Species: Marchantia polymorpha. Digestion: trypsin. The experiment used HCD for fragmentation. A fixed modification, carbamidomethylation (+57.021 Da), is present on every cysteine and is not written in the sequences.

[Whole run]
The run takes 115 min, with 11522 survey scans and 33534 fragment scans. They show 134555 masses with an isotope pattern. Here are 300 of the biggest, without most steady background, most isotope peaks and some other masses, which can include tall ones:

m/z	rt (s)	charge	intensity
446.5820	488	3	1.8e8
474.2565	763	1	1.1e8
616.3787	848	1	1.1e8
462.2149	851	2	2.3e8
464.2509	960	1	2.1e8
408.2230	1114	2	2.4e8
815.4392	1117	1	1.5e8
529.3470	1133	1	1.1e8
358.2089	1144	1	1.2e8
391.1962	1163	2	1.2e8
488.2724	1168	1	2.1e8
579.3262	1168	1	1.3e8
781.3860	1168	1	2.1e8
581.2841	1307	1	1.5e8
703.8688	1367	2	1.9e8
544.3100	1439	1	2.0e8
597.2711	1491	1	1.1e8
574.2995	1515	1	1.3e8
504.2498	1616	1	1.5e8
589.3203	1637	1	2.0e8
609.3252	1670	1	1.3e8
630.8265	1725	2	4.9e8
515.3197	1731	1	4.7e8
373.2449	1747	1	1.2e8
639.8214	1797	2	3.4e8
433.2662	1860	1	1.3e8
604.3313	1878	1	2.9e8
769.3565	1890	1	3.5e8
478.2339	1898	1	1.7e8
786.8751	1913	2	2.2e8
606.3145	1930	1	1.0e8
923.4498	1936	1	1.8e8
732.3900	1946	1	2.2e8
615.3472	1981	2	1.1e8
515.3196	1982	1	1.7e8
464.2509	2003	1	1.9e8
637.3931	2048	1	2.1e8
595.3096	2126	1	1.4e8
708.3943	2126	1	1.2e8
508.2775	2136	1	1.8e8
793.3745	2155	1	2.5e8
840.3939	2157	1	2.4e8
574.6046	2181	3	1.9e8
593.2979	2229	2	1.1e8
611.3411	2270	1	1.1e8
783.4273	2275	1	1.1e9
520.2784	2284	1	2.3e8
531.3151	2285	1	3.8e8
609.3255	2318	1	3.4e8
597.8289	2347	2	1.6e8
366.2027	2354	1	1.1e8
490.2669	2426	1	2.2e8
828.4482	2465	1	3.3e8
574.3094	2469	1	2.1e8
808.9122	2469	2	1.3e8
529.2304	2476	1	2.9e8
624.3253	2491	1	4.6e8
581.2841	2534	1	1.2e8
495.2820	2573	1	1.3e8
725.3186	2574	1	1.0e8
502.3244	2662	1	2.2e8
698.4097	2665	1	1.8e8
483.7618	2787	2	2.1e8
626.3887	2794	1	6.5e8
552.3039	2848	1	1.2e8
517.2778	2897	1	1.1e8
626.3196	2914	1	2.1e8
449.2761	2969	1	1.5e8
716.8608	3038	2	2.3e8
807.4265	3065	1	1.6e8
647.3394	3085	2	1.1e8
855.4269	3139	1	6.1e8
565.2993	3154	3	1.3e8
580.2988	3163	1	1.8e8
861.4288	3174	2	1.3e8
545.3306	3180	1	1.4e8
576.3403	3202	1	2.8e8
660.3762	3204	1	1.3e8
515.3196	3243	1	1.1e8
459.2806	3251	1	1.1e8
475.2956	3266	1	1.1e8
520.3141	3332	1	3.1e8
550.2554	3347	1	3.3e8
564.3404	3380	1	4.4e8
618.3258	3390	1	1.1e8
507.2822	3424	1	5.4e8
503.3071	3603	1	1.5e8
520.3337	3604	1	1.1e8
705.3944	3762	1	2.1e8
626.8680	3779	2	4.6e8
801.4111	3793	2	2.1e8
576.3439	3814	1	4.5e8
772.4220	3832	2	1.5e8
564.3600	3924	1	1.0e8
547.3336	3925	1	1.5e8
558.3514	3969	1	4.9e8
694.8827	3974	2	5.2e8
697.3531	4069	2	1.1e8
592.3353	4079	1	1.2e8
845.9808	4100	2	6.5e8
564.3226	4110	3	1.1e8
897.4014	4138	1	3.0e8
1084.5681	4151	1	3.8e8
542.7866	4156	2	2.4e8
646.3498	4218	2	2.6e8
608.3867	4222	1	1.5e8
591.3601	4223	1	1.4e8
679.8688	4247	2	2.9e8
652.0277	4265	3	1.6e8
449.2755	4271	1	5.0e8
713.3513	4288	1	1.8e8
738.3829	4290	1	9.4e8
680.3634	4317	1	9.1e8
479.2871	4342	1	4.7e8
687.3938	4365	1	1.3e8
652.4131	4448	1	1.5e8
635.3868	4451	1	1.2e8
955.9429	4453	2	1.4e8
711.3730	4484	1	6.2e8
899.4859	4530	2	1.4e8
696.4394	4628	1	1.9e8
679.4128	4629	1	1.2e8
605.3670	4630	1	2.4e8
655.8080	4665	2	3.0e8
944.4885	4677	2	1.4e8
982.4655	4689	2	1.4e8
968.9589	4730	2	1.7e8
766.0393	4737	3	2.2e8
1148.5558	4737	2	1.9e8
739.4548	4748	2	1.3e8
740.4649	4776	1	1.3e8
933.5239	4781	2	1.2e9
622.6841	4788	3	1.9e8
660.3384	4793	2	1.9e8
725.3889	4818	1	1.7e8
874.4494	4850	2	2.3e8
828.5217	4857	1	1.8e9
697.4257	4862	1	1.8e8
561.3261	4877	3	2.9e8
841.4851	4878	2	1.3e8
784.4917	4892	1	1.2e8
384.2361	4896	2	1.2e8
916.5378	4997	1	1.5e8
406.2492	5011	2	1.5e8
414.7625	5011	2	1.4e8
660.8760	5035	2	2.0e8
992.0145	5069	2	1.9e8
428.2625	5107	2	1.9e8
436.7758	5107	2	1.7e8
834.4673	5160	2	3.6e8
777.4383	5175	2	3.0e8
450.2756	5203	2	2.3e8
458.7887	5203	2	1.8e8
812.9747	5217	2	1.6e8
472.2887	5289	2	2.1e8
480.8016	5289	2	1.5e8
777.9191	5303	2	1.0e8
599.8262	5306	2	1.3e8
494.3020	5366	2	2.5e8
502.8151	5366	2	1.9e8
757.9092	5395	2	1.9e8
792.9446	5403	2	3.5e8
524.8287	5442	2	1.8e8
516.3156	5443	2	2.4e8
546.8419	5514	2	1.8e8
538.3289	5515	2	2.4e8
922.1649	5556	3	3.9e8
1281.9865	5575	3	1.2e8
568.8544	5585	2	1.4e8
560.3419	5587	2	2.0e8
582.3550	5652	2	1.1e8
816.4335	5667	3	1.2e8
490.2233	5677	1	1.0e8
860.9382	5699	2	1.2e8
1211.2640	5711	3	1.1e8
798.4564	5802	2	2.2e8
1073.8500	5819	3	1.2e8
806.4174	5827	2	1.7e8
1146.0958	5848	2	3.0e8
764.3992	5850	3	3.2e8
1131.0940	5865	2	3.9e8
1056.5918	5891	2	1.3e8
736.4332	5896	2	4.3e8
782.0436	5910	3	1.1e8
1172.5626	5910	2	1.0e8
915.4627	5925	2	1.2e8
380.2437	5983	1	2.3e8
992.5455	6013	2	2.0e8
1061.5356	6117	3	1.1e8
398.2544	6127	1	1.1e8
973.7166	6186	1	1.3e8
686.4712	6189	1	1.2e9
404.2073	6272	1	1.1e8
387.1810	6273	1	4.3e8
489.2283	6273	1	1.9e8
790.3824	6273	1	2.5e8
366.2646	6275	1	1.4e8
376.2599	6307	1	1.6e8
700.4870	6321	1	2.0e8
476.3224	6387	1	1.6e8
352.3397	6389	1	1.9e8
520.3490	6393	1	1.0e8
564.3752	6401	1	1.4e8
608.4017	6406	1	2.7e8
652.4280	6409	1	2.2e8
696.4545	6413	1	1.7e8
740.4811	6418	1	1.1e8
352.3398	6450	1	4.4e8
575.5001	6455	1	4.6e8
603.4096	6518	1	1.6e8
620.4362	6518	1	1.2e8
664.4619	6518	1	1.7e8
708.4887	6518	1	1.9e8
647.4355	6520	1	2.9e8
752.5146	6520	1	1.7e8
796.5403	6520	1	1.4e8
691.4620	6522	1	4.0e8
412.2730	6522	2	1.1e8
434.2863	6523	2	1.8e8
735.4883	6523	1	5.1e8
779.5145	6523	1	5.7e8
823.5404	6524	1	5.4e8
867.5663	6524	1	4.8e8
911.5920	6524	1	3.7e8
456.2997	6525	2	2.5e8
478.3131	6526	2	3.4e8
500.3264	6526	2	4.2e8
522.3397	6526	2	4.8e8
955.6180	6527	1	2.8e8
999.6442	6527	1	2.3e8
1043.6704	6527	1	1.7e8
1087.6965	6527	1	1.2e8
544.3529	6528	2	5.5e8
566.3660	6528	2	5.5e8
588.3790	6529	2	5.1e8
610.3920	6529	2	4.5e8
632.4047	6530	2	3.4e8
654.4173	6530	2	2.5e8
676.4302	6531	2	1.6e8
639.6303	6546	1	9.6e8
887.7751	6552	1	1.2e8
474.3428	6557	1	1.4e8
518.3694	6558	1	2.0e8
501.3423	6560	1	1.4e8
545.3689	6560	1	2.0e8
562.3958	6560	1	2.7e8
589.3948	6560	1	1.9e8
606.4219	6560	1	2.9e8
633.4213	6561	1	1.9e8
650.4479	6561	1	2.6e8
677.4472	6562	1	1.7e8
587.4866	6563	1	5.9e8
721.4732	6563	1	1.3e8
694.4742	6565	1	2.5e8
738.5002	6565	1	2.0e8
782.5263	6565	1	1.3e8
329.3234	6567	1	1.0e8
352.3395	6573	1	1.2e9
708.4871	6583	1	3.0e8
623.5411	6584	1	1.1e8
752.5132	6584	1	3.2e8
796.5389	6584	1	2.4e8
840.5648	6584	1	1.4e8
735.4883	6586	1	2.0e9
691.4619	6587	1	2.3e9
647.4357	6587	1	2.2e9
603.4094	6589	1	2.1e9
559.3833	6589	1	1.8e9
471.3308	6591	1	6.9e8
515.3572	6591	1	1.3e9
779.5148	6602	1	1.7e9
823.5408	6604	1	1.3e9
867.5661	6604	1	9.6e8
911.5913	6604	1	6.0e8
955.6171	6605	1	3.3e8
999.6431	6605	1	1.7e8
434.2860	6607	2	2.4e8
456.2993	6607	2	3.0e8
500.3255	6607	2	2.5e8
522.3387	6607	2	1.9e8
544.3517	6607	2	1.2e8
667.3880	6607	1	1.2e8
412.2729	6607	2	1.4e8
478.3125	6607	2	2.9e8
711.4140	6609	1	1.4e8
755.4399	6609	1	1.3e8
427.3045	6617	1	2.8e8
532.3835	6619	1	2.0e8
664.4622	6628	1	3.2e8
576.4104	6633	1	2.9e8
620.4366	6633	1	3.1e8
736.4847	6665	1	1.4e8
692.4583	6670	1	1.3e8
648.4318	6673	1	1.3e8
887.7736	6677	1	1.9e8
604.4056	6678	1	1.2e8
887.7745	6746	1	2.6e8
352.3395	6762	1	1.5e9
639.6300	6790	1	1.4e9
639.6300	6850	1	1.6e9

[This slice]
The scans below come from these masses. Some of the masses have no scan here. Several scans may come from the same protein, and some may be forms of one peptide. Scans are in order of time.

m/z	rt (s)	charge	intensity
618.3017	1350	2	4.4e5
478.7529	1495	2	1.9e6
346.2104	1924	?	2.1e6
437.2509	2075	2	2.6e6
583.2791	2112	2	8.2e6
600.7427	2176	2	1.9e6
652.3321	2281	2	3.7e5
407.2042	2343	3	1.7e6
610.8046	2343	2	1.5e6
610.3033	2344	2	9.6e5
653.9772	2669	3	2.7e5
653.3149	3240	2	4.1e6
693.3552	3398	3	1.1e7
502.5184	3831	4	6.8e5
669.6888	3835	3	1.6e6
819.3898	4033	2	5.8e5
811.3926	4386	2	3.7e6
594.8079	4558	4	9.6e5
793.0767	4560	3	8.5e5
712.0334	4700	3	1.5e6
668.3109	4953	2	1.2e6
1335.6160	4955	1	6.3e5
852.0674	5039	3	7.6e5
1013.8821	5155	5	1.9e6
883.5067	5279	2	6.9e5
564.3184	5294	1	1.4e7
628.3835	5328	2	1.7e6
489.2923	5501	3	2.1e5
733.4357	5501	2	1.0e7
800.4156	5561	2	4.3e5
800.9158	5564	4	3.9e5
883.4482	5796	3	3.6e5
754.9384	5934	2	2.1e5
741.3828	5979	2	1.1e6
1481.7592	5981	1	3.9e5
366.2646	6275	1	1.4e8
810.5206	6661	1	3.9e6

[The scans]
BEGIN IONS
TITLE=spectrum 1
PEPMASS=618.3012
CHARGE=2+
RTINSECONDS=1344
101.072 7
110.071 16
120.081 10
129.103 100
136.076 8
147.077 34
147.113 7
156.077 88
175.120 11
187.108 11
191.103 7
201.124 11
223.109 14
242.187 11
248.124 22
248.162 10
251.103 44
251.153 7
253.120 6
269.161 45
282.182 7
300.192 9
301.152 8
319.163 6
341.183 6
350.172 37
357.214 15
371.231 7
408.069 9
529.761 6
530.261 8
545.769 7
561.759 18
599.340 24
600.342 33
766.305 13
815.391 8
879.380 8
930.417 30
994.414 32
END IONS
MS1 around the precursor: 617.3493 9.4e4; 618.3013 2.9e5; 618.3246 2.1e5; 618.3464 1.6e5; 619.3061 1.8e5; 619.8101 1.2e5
Assignments:
175.120,y1
766.305,y6
994.414,y8
561.759,y9++
242.187,b2
357.214,b3
599.340,b5
815.391,y7-CH4SO
930.417,y8-CH4SO
529.761,y9-CH4SO++
530.261,y9-CH4SO++ 13C
Sequences that fit:
1. IKDIEDEM(+15.99)AR (secure)
Protein: OBG-type G domain-containing protein (AXG93_3271s1090, A0A176VQN8)

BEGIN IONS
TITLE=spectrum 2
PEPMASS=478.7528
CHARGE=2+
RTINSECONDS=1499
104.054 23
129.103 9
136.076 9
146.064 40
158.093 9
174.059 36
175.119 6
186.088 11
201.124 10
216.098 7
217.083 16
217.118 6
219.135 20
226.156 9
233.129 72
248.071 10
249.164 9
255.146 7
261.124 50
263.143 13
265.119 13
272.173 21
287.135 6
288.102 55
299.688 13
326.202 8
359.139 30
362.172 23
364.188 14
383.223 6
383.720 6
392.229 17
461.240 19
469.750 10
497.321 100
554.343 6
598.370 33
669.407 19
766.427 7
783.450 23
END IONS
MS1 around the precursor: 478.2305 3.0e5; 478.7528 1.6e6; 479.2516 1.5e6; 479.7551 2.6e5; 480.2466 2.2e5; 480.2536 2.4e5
Assignments:
175.119,y1
272.173,y2
497.321,y4
249.164,y4++
598.370,y5
299.688,y5++
669.407,y6
783.450,y7
392.229,y7++
174.059,b1
288.102,b2
359.139,b3
158.093,y1-NH3
255.146,y2-NH3
326.202,y6-H2O++
766.427,y7-NH3
383.223,y7-H2O++
383.720,y7-NH3++
146.064,a1
469.750,precursor-H2O++
186.088,NA internal
226.156,PK internal
287.135,NAT internal
104.054,Imm-M
Sequences that fit:
1. (+42.01)-MNATPKPR (secure)
Protein: Glycosyltransferase (AXG93_3104s1150, A0A176WR83)

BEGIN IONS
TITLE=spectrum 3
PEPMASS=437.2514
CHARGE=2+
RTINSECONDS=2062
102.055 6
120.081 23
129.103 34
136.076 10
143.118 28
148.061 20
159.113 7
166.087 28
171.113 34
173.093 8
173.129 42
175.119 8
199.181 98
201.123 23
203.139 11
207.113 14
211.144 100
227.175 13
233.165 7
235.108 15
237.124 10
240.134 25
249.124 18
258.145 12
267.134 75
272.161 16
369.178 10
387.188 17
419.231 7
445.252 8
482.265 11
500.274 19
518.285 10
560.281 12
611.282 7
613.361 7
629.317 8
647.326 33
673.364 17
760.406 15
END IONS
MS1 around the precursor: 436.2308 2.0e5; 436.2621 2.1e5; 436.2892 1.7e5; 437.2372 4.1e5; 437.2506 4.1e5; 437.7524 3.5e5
Assignments:
148.061,y1
518.285,y4
647.326,y5
760.406,y6
227.175,b2
613.361,b5
500.274,y4-H2O
629.317,y5-H2O
199.181,a2
369.178,EKE-H2O internal
387.188,EKE internal
102.055,Imm-E
Sequences that fit:
1. LIEKELE (favoured)
2. ILEKEIE (outside chance)
Mass alone cannot separate the I and L versions.
Protein: OBG-type G domain-containing protein (AXG93_3271s1090, A0A176VQN8)

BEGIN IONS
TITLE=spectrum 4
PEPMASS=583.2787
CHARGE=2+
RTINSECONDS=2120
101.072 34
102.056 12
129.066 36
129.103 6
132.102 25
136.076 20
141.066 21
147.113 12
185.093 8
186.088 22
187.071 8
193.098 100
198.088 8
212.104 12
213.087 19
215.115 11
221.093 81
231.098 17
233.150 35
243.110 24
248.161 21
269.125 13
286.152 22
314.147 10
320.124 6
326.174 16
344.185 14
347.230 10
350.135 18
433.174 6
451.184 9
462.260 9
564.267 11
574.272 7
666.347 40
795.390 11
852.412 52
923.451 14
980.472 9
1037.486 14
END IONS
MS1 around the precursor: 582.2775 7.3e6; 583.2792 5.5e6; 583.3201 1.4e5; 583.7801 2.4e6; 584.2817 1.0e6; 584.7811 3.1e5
Assignments:
147.113,y1
248.161,y2
347.230,y3
462.260,y4
666.347,y6
795.390,y7
852.412,y8
923.451,y9
980.472,y10
1037.486,y11
129.066,b2
186.088,b3
243.110,b4
314.147,b5
129.103,y1-H2O
101.072,a2
215.115,a4
286.152,a5
574.272,precursor-H2O++
320.124,GFD internal
102.056,Imm-E
Sequences that fit:
1. GAGGAGEGFDVTK (secure)
Protein: OBG-type G domain-containing protein (AXG93_3271s1090, A0A176VQN8)

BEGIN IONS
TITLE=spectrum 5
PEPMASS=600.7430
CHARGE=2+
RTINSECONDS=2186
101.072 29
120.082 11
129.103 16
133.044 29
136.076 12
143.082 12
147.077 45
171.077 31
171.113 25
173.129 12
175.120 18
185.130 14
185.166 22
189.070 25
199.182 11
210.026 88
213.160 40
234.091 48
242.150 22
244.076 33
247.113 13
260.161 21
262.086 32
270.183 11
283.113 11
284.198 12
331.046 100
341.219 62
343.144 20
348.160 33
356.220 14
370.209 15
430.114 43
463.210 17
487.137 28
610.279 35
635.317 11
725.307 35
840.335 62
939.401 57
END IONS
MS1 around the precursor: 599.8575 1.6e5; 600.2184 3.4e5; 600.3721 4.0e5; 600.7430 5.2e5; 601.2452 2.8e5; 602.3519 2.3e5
Assignments:
175.120,y1
463.210,y3
610.279,y4
725.307,y5
840.335,y6
939.401,y7
262.086,b2
244.076,b2-H2O
343.144,b3-H2O
133.044,a1
234.091,a2
101.072,Imm-Q
120.082,Imm-F
Sequences that fit:
1. CTVDDFCQR (secure)
Protein: OBG-type G domain-containing protein (AXG93_3271s1090, A0A176VQN8)

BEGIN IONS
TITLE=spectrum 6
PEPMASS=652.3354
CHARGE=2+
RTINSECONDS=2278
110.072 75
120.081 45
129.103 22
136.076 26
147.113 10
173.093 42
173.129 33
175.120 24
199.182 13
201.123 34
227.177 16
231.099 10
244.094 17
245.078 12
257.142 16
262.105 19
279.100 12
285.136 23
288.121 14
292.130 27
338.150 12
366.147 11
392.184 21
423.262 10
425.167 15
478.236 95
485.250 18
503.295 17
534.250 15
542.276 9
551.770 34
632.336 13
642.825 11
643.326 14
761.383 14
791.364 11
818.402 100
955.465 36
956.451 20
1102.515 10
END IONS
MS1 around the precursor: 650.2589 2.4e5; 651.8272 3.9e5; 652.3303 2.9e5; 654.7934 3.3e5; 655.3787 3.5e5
Assignments:
175.120,y1
503.295,y5
632.336,y6
761.383,y7
818.402,y8
955.465,y9
478.236,y9++
551.770,y10++
201.123,b2
485.250,b4
542.276,b5
173.129,a2
642.825,precursor-H2O++
173.093,TA internal
257.142,FH-CO internal
285.136,FH internal
288.121,EGT internal
110.072,Imm-H
120.081,Imm-F
643.326,precursor-H2O++ 13C
Sequences that fit:
1. SLFHGEEGTAVR with an M+1 precursor (probable)
Protein: Glycosyltransferase (AXG93_3104s1150, A0A176WR83)

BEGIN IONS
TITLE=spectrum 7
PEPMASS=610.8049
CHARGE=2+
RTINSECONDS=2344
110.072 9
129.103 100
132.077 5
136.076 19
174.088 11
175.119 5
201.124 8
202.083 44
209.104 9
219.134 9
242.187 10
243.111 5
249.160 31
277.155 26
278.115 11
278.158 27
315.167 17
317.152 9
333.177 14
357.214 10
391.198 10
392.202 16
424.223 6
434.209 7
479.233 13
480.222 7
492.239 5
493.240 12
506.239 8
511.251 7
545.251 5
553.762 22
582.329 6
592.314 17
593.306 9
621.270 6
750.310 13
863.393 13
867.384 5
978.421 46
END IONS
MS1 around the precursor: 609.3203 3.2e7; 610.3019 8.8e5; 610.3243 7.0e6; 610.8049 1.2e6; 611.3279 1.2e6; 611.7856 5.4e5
Assignments:
175.119,y1
506.239,y4
621.270,y5
750.310,y6
863.393,y7
978.421,y8
553.762,y9++
242.187,b2
357.214,b3
545.251,y9-NH3++
Sequences that fit:
1. IKDIEDEMAR with an M+1 precursor (secure)
Protein: OBG-type G domain-containing protein (AXG93_3271s1090, A0A176VQN8)

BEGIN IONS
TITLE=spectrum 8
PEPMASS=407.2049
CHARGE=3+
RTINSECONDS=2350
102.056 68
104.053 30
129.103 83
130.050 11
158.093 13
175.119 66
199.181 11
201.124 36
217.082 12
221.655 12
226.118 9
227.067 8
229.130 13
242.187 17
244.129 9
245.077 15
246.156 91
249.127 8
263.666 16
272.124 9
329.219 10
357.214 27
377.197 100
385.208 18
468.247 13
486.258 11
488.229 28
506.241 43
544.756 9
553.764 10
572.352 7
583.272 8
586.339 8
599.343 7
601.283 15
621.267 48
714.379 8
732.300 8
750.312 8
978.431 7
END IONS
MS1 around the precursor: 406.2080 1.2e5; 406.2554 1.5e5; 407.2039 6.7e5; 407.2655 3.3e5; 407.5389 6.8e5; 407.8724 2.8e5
Relative to scan 1, this peptide measures about 15.99 Da lighter. The peaks in common include that scan's b2, b3, b5 and y1. Shifted by that mass, divided by the ion's charge: scan 1's y6 to 750.312, y8 to 978.431, y9++ to 553.764.
Assignments:
175.119,y1
246.156,y2
377.197,y3
506.241,y4
621.267,y5
750.312,y6
978.431,y8
553.764,y9++
242.187,b2
357.214,b3
599.343,b5
158.093,y1-NH3
229.130,y2-NH3
488.229,y4-H2O
732.300,y6-H2O
544.756,y9-H2O++
329.219,a3
217.082,ED-CO internal
227.067,ED-H2O internal
244.129,KD internal
245.077,ED internal
486.258,KDIE internal
102.056,Imm-E
104.053,Imm-M
Sequences that fit:
1. IKDIEDEMAR (secure)
Protein: OBG-type G domain-containing protein (AXG93_3271s1090, A0A176VQN8)

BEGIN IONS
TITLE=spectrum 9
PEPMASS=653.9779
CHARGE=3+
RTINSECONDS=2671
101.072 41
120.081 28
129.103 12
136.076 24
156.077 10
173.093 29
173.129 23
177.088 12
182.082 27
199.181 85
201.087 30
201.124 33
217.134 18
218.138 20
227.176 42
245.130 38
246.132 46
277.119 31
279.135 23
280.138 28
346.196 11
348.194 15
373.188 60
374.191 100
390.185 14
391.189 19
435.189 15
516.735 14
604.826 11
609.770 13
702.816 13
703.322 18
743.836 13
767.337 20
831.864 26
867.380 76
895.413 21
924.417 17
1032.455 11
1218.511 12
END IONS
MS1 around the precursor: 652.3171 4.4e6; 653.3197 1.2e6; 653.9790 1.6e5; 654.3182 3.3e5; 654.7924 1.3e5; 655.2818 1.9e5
Assignments:
895.413,y8
1032.455,y9
516.735,y9++
1218.511,y11
609.770,y11++
702.816,y13++
767.337,y14++
831.864,y15++
867.380,y16++
227.176,b2
199.181,a2
120.081,Imm-F
703.322,y13++ 13C
Sequences that fit:
1. LLAEESVGEHGSSNNNFR (probable)
Protein: Glycosyltransferase (AXG93_3104s1150, A0A176WR83)

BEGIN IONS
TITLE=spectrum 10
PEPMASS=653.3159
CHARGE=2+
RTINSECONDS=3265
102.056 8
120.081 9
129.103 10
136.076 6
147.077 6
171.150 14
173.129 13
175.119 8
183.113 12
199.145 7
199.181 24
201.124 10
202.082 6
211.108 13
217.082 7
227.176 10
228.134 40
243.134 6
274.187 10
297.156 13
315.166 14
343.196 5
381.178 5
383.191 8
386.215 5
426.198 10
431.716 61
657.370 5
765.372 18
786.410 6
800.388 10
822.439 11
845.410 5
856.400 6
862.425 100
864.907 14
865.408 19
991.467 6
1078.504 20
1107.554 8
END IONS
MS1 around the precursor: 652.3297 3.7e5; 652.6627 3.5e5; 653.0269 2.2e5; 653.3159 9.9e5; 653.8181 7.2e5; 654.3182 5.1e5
Assignments:
175.119,y1
765.372,y6
383.191,y6++
862.425,y7
431.716,y7++
991.467,y8
1078.504,y9
228.134,b2
315.166,b3
211.108,b2-NH3
297.156,b3-H2O
426.198,b4-H2O
202.082,NS internal
217.082,SE internal
102.056,Imm-E
120.081,Imm-F
Sequences that fit:
1. LNSEPPNMTFR (secure)
Protein: OBG-type G domain-containing protein (AXG93_3271s1090, A0A176VQN8)

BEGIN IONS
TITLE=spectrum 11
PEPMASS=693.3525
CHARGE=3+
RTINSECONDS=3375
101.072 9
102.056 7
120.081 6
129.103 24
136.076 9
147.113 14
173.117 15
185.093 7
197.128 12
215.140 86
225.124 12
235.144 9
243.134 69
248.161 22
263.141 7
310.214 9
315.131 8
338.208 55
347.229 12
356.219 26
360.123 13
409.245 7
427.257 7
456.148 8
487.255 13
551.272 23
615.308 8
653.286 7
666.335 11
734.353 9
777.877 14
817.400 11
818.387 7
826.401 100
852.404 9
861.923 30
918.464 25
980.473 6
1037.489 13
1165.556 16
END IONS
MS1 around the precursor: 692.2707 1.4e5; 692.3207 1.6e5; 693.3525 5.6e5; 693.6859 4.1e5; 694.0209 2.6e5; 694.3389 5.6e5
Relative to scan 4, the neutral mass is about 912.49 Da heavier. Shared peaks include that scan's y1, y2, y3, y8, y10 and y11.
Assignments:
147.113,y1
248.161,y2
347.229,y3
852.404,y8
980.473,y10
1037.489,y11
1165.556,y13
734.353,y16++
777.877,y17++
826.401,y18++
861.923,y19++
918.464,y20++
243.134,b2
356.219,b3
427.257,b4
129.103,y1-H2O
817.400,y18-H2O++
225.124,b2-H2O
338.208,b3-H2O
409.245,b4-H2O
102.056,a1
215.140,a2
185.093,PS internal
315.131,GAGE internal
487.255,PSSSK internal
120.081,Imm-F
Sequences that fit:
1. EILAPSSSKGAGGAGEGFDVTK (secure)
Protein: OBG-type G domain-containing protein (AXG93_3271s1090, A0A176VQN8)

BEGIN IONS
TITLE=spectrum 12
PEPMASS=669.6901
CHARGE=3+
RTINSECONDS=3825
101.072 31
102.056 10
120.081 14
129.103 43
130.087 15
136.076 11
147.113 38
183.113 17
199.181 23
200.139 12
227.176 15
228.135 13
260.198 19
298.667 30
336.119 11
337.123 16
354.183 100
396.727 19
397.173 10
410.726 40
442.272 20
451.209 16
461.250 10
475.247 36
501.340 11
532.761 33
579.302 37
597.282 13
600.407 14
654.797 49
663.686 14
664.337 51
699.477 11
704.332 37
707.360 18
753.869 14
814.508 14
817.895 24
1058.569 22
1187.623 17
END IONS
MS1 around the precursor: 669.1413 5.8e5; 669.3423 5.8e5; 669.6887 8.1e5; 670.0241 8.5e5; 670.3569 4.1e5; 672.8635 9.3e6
Assignments:
147.113,y1
260.198,y2
501.340,y4
600.407,y5
699.477,y6
814.508,y7
1058.569,y9
1187.623,y10
579.302,b5
707.360,b6
354.183,b6++
410.726,b7++
475.247,b8++
532.761,b9++
597.282,b10++
654.797,b11++
704.332,b12++
753.869,b13++
817.895,b14++
130.087,y1-NH3
129.103,a2
663.686,precursor-H2O+++
199.181,II-CO internal
200.139,VQ-CO internal
227.176,II internal
228.135,VQ internal
101.072,Imm-Q
102.056,Imm-E
Sequences that fit:
1. VGREHQLEDEDVVQIIK (secure)
Protein: OBG-type G domain-containing protein (AXG93_3271s1090, A0A176VQN8)

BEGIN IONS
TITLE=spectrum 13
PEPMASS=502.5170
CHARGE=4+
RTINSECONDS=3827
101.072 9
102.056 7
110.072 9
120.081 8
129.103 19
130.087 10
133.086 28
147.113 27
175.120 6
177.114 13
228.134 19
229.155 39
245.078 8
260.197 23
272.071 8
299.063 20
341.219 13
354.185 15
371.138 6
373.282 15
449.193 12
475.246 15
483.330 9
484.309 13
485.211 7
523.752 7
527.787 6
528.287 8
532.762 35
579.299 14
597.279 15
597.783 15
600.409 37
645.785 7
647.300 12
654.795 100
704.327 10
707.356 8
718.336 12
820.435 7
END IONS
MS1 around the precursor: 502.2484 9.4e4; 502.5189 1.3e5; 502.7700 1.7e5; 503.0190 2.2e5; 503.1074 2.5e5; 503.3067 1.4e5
Same neutral mass as scan 12, in a different charge state and at about the same time. Shared peaks include that scan's b8++, b9++, b10++, b11++, b12++, y1, y2 and y5.
Assignments:
147.113,y1
260.197,y2
373.282,y3
600.409,y5
579.299,b5
707.356,b6
354.185,b6++
820.435,b7
475.246,b8++
532.762,b9++
597.279,b10++
654.795,b11++
704.327,b12++
130.087,y1-NH3
483.330,y4-H2O
484.309,y4-NH3
523.752,b9-H2O++
645.785,b11-H2O++
129.103,a2
228.134,VQ internal
245.078,ED internal
341.219,VQI internal
101.072,Imm-Q
102.056,Imm-E
110.072,Imm-H
597.783,b10++ 13C
Sequences that fit:
1. VGREHQLEDEDVVQIIK (secure)
Protein: OBG-type G domain-containing protein (AXG93_3271s1090, A0A176VQN8)

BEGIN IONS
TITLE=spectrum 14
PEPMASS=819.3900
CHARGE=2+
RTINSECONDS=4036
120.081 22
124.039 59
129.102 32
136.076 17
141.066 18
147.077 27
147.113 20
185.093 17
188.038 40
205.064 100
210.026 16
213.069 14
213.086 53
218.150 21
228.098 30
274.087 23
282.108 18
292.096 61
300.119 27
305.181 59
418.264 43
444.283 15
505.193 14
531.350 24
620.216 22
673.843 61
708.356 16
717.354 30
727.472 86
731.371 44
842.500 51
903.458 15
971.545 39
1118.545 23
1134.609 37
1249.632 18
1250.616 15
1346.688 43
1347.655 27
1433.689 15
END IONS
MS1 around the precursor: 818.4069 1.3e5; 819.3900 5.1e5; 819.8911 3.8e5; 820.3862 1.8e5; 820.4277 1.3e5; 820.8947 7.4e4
Assignments:
147.113,y1
218.150,y2
305.181,y3
418.264,y4
531.350,y5
727.472,y7
842.500,y8
971.545,y9
1134.609,y10
1249.632,y11
1346.688,y12
673.843,y12++
717.354,y13++
205.064,b2
292.096,b3
129.102,y1-H2O
708.356,y13-H2O++
141.066,b2-CH4SO
228.098,b3-CH4SO
274.087,b3-H2O
185.093,SP internal
213.086,PD internal
282.108,SPD-H2O internal
300.119,SPD internal
505.193,PDYE internal
620.216,PDYED internal
136.076,Imm-Y
Sequences that fit:
1. GM(+15.99)SPDYEDPVILSAK (secure)
Protein: OBG-type G domain-containing protein (AXG93_3271s1090, A0A176VQN8)

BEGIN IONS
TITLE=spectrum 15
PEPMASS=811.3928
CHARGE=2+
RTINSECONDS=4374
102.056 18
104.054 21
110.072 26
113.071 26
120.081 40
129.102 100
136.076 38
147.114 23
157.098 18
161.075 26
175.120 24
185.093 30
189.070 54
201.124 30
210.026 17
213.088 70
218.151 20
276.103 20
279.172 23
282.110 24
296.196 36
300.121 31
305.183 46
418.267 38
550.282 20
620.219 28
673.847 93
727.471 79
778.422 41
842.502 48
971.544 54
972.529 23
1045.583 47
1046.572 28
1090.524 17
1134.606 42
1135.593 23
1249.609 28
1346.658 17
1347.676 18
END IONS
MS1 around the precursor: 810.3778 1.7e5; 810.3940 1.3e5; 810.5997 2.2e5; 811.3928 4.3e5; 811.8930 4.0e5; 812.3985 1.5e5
Against scan 14, the neutral mass is about 15.99 Da lighter. Recurring here: scan 14's y2, y3, y4, y7, y8, y9, y10 and y12++. Moved by the same mass: scan 14's b2 to 189.070, b3 to 276.103.
Assignments:
147.114,y1
218.151,y2
305.183,y3
418.267,y4
727.471,y7
842.502,y8
971.544,y9
1134.606,y10
673.847,y12++
189.070,b2
276.103,b3
129.102,y1-H2O
201.124,y2-NH3
161.075,a2
157.098,SP-CO internal
185.093,SP internal
213.088,PD internal
282.110,SPD-H2O internal
300.121,SPD internal
620.219,PDYED internal
102.056,Imm-E
104.054,Imm-M
136.076,Imm-Y
Sequences that fit:
1. GMSPDYEDPVILSAK (secure)
Protein: OBG-type G domain-containing protein (AXG93_3271s1090, A0A176VQN8)

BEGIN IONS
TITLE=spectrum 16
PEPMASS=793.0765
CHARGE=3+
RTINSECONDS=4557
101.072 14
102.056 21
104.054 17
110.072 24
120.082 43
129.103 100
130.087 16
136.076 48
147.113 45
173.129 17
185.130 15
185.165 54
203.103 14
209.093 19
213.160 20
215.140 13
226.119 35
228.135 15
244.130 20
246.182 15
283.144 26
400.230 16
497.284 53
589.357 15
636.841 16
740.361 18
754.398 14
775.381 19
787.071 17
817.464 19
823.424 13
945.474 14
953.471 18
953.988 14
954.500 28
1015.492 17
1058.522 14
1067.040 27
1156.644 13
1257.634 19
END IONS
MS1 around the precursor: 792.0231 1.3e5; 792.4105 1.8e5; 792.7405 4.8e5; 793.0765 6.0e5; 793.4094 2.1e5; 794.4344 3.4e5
Assignments:
147.113,y1
246.182,y2
589.357,y5
817.464,y7
953.471,y17++
1067.040,y20++
754.398,y21+++
244.130,b2
1015.492,b19++
129.103,y1-H2O
130.087,y1-NH3
400.230,y7-H2O++
1058.522,y20-NH3++
226.119,b2-H2O
283.144,b3-H2O
787.071,precursor-NH3+++
228.135,GGI internal
102.056,Imm-E
110.072,Imm-H
120.082,Imm-F
Sequences that fit:
1. DKGGINFTSTVSNTHLDLETVK with an M+1 precursor (probable)
Protein: OBG-type G domain-containing protein (AXG93_3271s1090, A0A176VQN8)

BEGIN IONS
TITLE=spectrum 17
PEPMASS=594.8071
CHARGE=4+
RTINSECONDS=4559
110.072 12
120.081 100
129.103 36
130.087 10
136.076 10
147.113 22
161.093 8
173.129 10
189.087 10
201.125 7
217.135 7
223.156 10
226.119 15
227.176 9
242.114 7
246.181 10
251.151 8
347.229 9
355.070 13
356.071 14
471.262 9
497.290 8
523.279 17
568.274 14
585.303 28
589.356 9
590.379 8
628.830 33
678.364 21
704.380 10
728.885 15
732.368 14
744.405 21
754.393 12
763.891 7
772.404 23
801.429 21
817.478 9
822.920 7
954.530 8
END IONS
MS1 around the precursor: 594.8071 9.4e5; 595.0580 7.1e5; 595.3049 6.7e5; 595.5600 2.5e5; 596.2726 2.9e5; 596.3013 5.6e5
Assignments:
147.113,y1
246.181,y2
347.229,y3
589.356,y5
704.380,y6
817.478,y7
954.530,y8
628.830,y11++
678.364,y12++
728.885,y13++
772.404,y14++
822.920,y15++
754.393,y21+++
471.262,b5
585.303,b6
732.368,b7
129.103,y1-H2O
130.087,y1-NH3
763.891,y14-NH3++
226.119,b2-H2O
568.274,b6-NH3
161.093,TS-CO internal
173.129,TV-CO internal
189.087,TS internal
201.125,TV internal
223.156,HL-CO internal
251.151,HL internal
110.072,Imm-H
120.081,Imm-F
Sequences that fit:
1. DKGGINFTSTVSNTHLDLETVK (secure)
Protein: OBG-type G domain-containing protein (AXG93_3271s1090, A0A176VQN8)

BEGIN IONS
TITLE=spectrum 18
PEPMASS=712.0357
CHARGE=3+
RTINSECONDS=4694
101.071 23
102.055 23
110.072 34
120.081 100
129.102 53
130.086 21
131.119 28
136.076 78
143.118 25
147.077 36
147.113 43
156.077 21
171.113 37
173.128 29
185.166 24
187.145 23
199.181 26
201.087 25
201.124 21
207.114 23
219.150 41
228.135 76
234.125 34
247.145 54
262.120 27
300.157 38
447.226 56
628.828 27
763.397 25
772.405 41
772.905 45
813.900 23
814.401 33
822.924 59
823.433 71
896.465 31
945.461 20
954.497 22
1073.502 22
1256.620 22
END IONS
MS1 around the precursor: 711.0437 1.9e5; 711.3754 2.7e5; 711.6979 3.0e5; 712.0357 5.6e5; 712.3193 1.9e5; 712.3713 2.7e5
Assignments:
147.113,y1
628.828,y11++
772.405,y14++
822.924,y15++
896.465,y16++
228.135,b3
129.102,y1-H2O
130.086,y1-NH3
763.397,y14-H2O++
102.055,Imm-E
110.072,Imm-H
120.081,Imm-F
772.905,y14++ 13C
823.433,y15++ 13C
Sequences that fit:
1. GGINFTSTVSNTHLDLETVK with an M+1 precursor (probable)
Protein: OBG-type G domain-containing protein (AXG93_3271s1090, A0A176VQN8)

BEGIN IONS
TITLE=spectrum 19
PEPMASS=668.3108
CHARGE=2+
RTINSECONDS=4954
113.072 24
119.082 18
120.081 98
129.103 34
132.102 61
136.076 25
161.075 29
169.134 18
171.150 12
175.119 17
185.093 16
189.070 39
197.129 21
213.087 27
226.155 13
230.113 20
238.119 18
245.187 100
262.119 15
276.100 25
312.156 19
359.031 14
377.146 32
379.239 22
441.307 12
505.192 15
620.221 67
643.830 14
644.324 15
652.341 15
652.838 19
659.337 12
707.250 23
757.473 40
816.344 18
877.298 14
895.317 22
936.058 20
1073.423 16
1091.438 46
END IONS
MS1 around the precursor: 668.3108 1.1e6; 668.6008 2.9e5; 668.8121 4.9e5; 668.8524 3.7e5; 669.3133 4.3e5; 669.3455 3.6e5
Compared with scan 15, this peptide measures about 286.16 Da lighter. Recurring here: that scan's b2 and b3. Moved by the same mass: that scan's y4 to 132.102 (y1 here), y7 to 441.307 (y4 here).
Assignments:
132.102,y1
245.187,y2
441.307,y4
189.070,b2
276.100,b3
895.317,b8
1091.438,b10
877.298,b8-H2O
1073.423,b10-H2O
161.075,a2
312.156,DPV internal
505.192,PDYE internal
620.221,PDYED internal
136.076,Imm-Y
Sequences that fit:
1. GMSPDYEDPVIL (probable)
Protein: OBG-type G domain-containing protein (AXG93_3271s1090, A0A176VQN8)

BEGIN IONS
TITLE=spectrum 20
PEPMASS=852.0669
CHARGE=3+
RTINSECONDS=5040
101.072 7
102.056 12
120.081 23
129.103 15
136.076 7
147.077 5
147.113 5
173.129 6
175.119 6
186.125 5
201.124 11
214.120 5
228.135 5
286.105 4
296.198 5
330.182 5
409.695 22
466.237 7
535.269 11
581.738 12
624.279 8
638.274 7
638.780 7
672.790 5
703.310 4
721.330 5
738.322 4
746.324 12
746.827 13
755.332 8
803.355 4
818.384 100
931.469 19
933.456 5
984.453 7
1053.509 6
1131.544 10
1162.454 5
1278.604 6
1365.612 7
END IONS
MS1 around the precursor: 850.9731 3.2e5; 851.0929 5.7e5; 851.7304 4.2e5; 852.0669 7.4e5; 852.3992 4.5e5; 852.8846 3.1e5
Assignments:
175.119,y1
535.269,y4
721.330,y6
818.384,y7
409.695,y7++
931.469,y8
466.237,y8++
1162.454,b10
581.738,b10++
638.274,b11++
755.332,b13++
286.105,b3-H2O
746.324,b13-H2O++
803.355,b14-NH3++
147.077,a2
173.129,SI-CO internal
201.124,SI internal
101.072,Imm-Q
102.056,Imm-E
120.081,Imm-F
638.780,b11++ 13C
746.827,b13-H2O++ 13C
Sequences that fit:
1. SSESDEQQRDIFSILPADCLSR with an M+1 precursor (probable)
Protein: Glycosyltransferase (AXG93_3104s1150, A0A176WR83)

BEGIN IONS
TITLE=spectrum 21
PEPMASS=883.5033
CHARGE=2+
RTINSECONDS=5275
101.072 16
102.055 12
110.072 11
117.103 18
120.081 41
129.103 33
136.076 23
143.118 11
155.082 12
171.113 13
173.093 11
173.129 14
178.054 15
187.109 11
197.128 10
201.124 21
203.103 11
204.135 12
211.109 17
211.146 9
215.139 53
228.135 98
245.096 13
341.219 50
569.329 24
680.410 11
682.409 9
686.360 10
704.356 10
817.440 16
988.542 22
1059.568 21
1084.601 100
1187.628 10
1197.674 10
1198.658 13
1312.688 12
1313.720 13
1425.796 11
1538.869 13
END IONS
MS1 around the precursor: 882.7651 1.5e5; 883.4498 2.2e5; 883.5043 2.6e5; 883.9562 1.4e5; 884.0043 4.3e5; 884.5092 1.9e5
Assignments:
204.135,y2
704.356,y7
817.440,y8
1084.601,y11
1197.674,y12
1312.688,y13
1425.796,y14
1538.869,y15
228.135,b2
341.219,b3
569.329,b5
682.409,b6
129.103,y1-H2O
187.109,y2-NH3
686.360,y7-H2O
211.109,b2-NH3
143.118,GI-CO internal
155.082,PG internal
171.113,GI internal
211.146,LP internal
101.072,Imm-Q
102.055,Imm-E
Sequences that fit:
1. VQLLDLPGIIEGAKDGK (secure)
Protein: OBG-type G domain-containing protein (AXG93_3271s1090, A0A176VQN8)

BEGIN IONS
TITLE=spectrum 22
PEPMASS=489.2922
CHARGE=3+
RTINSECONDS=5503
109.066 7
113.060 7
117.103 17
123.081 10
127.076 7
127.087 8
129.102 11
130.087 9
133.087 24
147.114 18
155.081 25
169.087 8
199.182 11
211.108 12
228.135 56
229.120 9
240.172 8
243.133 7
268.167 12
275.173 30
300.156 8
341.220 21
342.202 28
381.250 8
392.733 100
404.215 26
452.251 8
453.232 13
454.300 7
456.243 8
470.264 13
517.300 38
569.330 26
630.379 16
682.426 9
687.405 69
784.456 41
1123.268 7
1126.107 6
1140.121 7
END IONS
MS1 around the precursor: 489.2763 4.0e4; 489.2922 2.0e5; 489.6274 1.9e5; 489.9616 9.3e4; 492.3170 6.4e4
Compared with scan 21, the neutral mass is about 300.14 Da lighter. Shared peaks include that scan's b2, b3 and b5. Moved by the same mass: that scan's y7 to 404.215 (y4 here), y8 to 517.300 (y5 here), y11 to 784.456 (y8 here).
Assignments:
147.114,y1
275.173,y3
404.215,y4
517.300,y5
630.379,y6
687.405,y7
784.456,y8
392.733,y8++
228.135,b2
341.220,b3
454.300,b4
569.330,b5
682.426,b6
129.102,y1-H2O
130.087,y1-NH3
211.108,b2-NH3
127.087,PG-CO internal
155.081,PG internal
229.120,LD internal
243.133,IE internal
268.167,LPG internal
300.156,IEG internal
342.202,LLD internal
381.250,LPGI internal
470.264,QLLD internal
Sequences that fit:
1. VQLLDLPGIIEGAK (secure)
Protein: OBG-type G domain-containing protein (AXG93_3271s1090, A0A176VQN8)

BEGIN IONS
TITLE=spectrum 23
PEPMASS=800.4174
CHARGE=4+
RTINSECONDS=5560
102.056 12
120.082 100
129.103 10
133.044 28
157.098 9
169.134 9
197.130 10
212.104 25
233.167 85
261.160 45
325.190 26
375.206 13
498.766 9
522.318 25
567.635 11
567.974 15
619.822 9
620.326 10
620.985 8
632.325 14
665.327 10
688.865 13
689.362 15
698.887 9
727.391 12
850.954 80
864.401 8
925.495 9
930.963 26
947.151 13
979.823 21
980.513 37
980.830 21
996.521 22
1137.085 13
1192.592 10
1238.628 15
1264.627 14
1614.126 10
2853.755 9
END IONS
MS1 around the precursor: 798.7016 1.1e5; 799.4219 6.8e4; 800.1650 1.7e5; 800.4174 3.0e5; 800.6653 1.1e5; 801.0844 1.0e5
Assignments:
1192.592,y11
632.325,y12++
688.865,y13++
850.954,y16++
567.635,y16+++
930.963,y17++
620.985,y17+++
980.513,y18++
1137.085,y21++
979.823,y27+++
261.160,b2
925.495,b8
996.521,b9
498.766,b9++
1238.628,b11
619.822,b11++
129.103,y1-H2O
233.167,a2
157.098,VG internal
212.104,PN internal
325.190,PNL internal
102.056,Imm-E
120.082,Imm-F
133.044,Imm-C(cam)
567.974,y16+++ 13C
620.326,b11++ 13C
689.362,y13++ 13C
Sequences that fit:
1. FLVDEAHLAIEVCPNLLAGGFVGREDVEK with an M+1 precursor (probable)
Protein: Glycosyltransferase (AXG93_3104s1150, A0A176WR83)

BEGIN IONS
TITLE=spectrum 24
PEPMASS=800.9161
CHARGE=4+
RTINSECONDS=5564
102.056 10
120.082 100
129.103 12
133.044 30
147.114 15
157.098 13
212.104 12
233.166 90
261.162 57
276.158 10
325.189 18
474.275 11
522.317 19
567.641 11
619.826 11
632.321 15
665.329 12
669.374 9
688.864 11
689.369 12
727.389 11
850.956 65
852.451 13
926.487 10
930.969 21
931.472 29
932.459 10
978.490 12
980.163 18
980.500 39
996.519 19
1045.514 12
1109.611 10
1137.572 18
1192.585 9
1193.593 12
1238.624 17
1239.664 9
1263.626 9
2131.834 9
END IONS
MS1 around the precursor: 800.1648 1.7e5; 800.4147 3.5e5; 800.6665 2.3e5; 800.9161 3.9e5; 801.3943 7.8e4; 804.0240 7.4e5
Assignments:
147.114,y1
276.158,y2
931.472,y8
1192.585,y11
1263.626,y12
632.321,y12++
688.864,y13++
850.956,y16++
567.641,y16+++
930.969,y17++
980.500,y18++
261.162,b2
996.519,b9
1109.611,b10
1238.624,b11
619.826,b11++
129.103,y1-H2O
978.490,b9-H2O
233.166,a2
157.098,VG internal
212.104,PN internal
325.189,PNL internal
102.056,Imm-E
120.082,Imm-F
133.044,Imm-C(cam)
689.369,y13++ 13C
1193.593,y11 13C
Sequences that fit:
1. FLVDEAHLAIEVCPNLLAGGFVGREDVEK with an M+3 precursor (probable)
Protein: Glycosyltransferase (AXG93_3104s1150, A0A176WR83)

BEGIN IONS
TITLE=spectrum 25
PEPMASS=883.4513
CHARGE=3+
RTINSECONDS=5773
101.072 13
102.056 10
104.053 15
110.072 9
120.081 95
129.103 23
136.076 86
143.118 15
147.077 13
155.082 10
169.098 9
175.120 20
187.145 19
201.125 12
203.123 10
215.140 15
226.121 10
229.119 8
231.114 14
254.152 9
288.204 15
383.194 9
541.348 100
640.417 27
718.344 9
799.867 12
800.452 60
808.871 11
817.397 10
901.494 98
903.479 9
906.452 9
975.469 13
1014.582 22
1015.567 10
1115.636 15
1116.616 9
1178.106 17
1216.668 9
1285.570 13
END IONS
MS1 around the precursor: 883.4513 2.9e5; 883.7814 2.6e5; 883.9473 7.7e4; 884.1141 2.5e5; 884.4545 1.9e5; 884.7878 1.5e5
Assignments:
175.120,y1
288.204,y2
541.348,y5
640.417,y6
800.452,y7
901.494,y8
1014.582,y9
1115.636,y10
1216.668,y11
215.140,b2
906.452,b9
254.152,b3-H2O
718.344,b7-H2O
975.469,b10-H2O
187.145,a2
155.082,PG internal
201.125,EV-CO internal
229.119,EV internal
102.056,Imm-E
120.081,Imm-F
136.076,Imm-Y
Sequences that fit:
1. LTGTFSEVASYEFTTLTCVPGVIR (secure)
Protein: OBG-type G domain-containing protein (AXG93_3271s1090, A0A176VQN8)

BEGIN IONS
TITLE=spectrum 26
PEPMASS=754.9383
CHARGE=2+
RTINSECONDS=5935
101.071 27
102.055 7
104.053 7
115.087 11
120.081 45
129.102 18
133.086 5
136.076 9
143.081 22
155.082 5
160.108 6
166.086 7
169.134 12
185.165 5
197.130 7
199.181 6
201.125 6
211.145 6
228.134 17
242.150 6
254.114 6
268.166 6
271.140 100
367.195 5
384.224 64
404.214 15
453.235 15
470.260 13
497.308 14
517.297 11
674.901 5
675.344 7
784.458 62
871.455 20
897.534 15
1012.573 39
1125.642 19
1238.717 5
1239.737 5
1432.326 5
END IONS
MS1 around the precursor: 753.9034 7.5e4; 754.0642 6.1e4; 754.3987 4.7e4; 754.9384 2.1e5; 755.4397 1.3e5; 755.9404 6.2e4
Against scan 22, this peptide measures about 43.01 Da heavier. Shared peaks include that scan's y4, y5 and y8. Moved by the same mass: scan 22's b2 to 271.140, b3 to 384.224, b4 to 497.308.
Assignments:
404.214,y4
517.297,y5
784.458,y8
897.534,y9
1012.573,y10
1125.642,y11
143.081,b1
271.140,b2
384.224,b3
497.308,b4
129.102,y1-H2O
201.125,y2-NH3
674.901,y13-H2O++
254.114,b2-NH3
367.195,b3-NH3
115.087,a1
155.082,PG internal
211.145,LP internal
242.150,QL internal
268.166,LPG internal
470.260,QLLD internal
101.071,Imm-Q
102.055,Imm-E
Sequences that fit:
1. (+43.01)-VQLLDLPGIIEGAK (probable)
Protein: OBG-type G domain-containing protein (AXG93_3271s1090, A0A176VQN8)

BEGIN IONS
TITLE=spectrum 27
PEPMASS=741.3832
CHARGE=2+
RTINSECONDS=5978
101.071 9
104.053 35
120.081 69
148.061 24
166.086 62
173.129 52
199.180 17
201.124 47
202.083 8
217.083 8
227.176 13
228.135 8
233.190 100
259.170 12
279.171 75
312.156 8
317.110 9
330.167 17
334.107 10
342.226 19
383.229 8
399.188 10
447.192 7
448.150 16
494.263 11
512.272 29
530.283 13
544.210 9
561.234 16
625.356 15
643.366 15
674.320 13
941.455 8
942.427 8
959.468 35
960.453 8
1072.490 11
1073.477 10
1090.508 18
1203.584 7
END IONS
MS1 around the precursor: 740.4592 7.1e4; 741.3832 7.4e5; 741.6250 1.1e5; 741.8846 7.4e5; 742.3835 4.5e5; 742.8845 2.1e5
Assignments:
166.086,y1
279.171,y2
201.124,b2
330.167,b3
530.283,b5
643.366,b6
959.468,b9
1090.508,b10
1203.584,b11
312.156,b3-H2O
399.188,b4-H2O
512.272,b5-H2O
625.356,b6-H2O
941.455,b9-H2O
1072.490,b10-H2O
1073.477,b10-NH3
173.129,a2
199.180,LL-CO internal
202.083,NS internal
217.083,ES internal
227.176,LL internal
228.135,LN internal
317.110,NSD internal
334.107,SDM internal
447.192,SDMI internal
448.150,NSDM internal
104.053,Imm-M
120.081,Imm-F
Sequences that fit:
1. SLESLLNSDMIIF (secure)
Protein: Glycosyltransferase (AXG93_3104s1150, A0A176WR83)

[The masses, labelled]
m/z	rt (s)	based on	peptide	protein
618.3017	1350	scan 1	IKDIEDEM(+15.99)AR	OBG-type G domain-containing protein (A0A176VQN8)
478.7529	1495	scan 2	(+42.01)-MNATPKPR	Glycosyltransferase (A0A176WR83)
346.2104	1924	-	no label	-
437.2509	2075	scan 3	LIEKELE (I or L uncertain)	OBG-type G domain-containing protein (A0A176VQN8)
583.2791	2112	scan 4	GAGGAGEGFDVTK	OBG-type G domain-containing protein (A0A176VQN8)
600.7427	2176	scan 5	CTVDDFCQR	OBG-type G domain-containing protein (A0A176VQN8)
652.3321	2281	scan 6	SLFHGEEGTAVR with an M+1 precursor	Glycosyltransferase (A0A176WR83)
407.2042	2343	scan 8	IKDIEDEMAR	OBG-type G domain-containing protein (A0A176VQN8)
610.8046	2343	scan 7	IKDIEDEMAR with an M+1 precursor	OBG-type G domain-containing protein (A0A176VQN8)
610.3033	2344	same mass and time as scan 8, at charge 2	IKDIEDEMAR	OBG-type G domain-containing protein (A0A176VQN8)
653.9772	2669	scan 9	LLAEESVGEHGSSNNNFR	Glycosyltransferase (A0A176WR83)
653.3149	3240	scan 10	LNSEPPNMTFR	OBG-type G domain-containing protein (A0A176VQN8)
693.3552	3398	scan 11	EILAPSSSKGAGGAGEGFDVTK	OBG-type G domain-containing protein (A0A176VQN8)
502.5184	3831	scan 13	VGREHQLEDEDVVQIIK	OBG-type G domain-containing protein (A0A176VQN8)
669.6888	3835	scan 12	VGREHQLEDEDVVQIIK	OBG-type G domain-containing protein (A0A176VQN8)
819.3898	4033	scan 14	GM(+15.99)SPDYEDPVILSAK	OBG-type G domain-containing protein (A0A176VQN8)
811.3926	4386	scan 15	GMSPDYEDPVILSAK	OBG-type G domain-containing protein (A0A176VQN8)
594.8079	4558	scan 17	DKGGINFTSTVSNTHLDLETVK	OBG-type G domain-containing protein (A0A176VQN8)
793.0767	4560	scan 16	DKGGINFTSTVSNTHLDLETVK with an M+1 precursor	OBG-type G domain-containing protein (A0A176VQN8)
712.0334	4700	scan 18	GGINFTSTVSNTHLDLETVK with an M+1 precursor	OBG-type G domain-containing protein (A0A176VQN8)
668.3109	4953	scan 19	GMSPDYEDPVIL	OBG-type G domain-containing protein (A0A176VQN8)
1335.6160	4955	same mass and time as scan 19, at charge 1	GMSPDYEDPVIL	OBG-type G domain-containing protein (A0A176VQN8)
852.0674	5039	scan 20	SSESDEQQRDIFSILPADCLSR with an M+1 precursor	Glycosyltransferase (A0A176WR83)
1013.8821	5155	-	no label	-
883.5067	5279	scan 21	VQLLDLPGIIEGAKDGK	OBG-type G domain-containing protein (A0A176VQN8)
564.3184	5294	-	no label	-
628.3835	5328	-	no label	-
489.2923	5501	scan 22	VQLLDLPGIIEGAK	OBG-type G domain-containing protein (A0A176VQN8)
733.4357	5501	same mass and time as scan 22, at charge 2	VQLLDLPGIIEGAK	OBG-type G domain-containing protein (A0A176VQN8)
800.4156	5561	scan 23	FLVDEAHLAIEVCPNLLAGGFVGREDVEK with an M+1 precursor	Glycosyltransferase (A0A176WR83)
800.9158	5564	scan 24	FLVDEAHLAIEVCPNLLAGGFVGREDVEK with an M+3 precursor	Glycosyltransferase (A0A176WR83)
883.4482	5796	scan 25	LTGTFSEVASYEFTTLTCVPGVIR	OBG-type G domain-containing protein (A0A176VQN8)
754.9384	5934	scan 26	(+43.01)-VQLLDLPGIIEGAK	OBG-type G domain-containing protein (A0A176VQN8)
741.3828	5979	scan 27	SLESLLNSDMIIF	Glycosyltransferase (A0A176WR83)
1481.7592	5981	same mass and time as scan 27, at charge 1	SLESLLNSDMIIF	Glycosyltransferase (A0A176WR83)
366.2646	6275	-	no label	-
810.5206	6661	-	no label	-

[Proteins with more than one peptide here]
- Scans 1, 3, 4, 5, 7, 8, 10, 11, 12, 13, 14, 15, 16, 17, 18, 19, 21, 22, 25 and 26: 14 peptides of OBG-type G domain-containing protein (AXG93_3271s1090, A0A176VQN8). These scans cover residues 8-17, 41-62, 85-108, 114-130, 161-167, 173-183, 186-207, 301-315, 317-325 and 351-367 of its 379 residues.
- Scans 2, 6, 9, 20, 23, 24 and 27: 6 peptides of Glycosyltransferase (AXG93_3104s1150, A0A176WR83). These scans cover residues 98-105, 307-319, 434-455, 514-542, 546-557 and 565-582 of its 599 residues.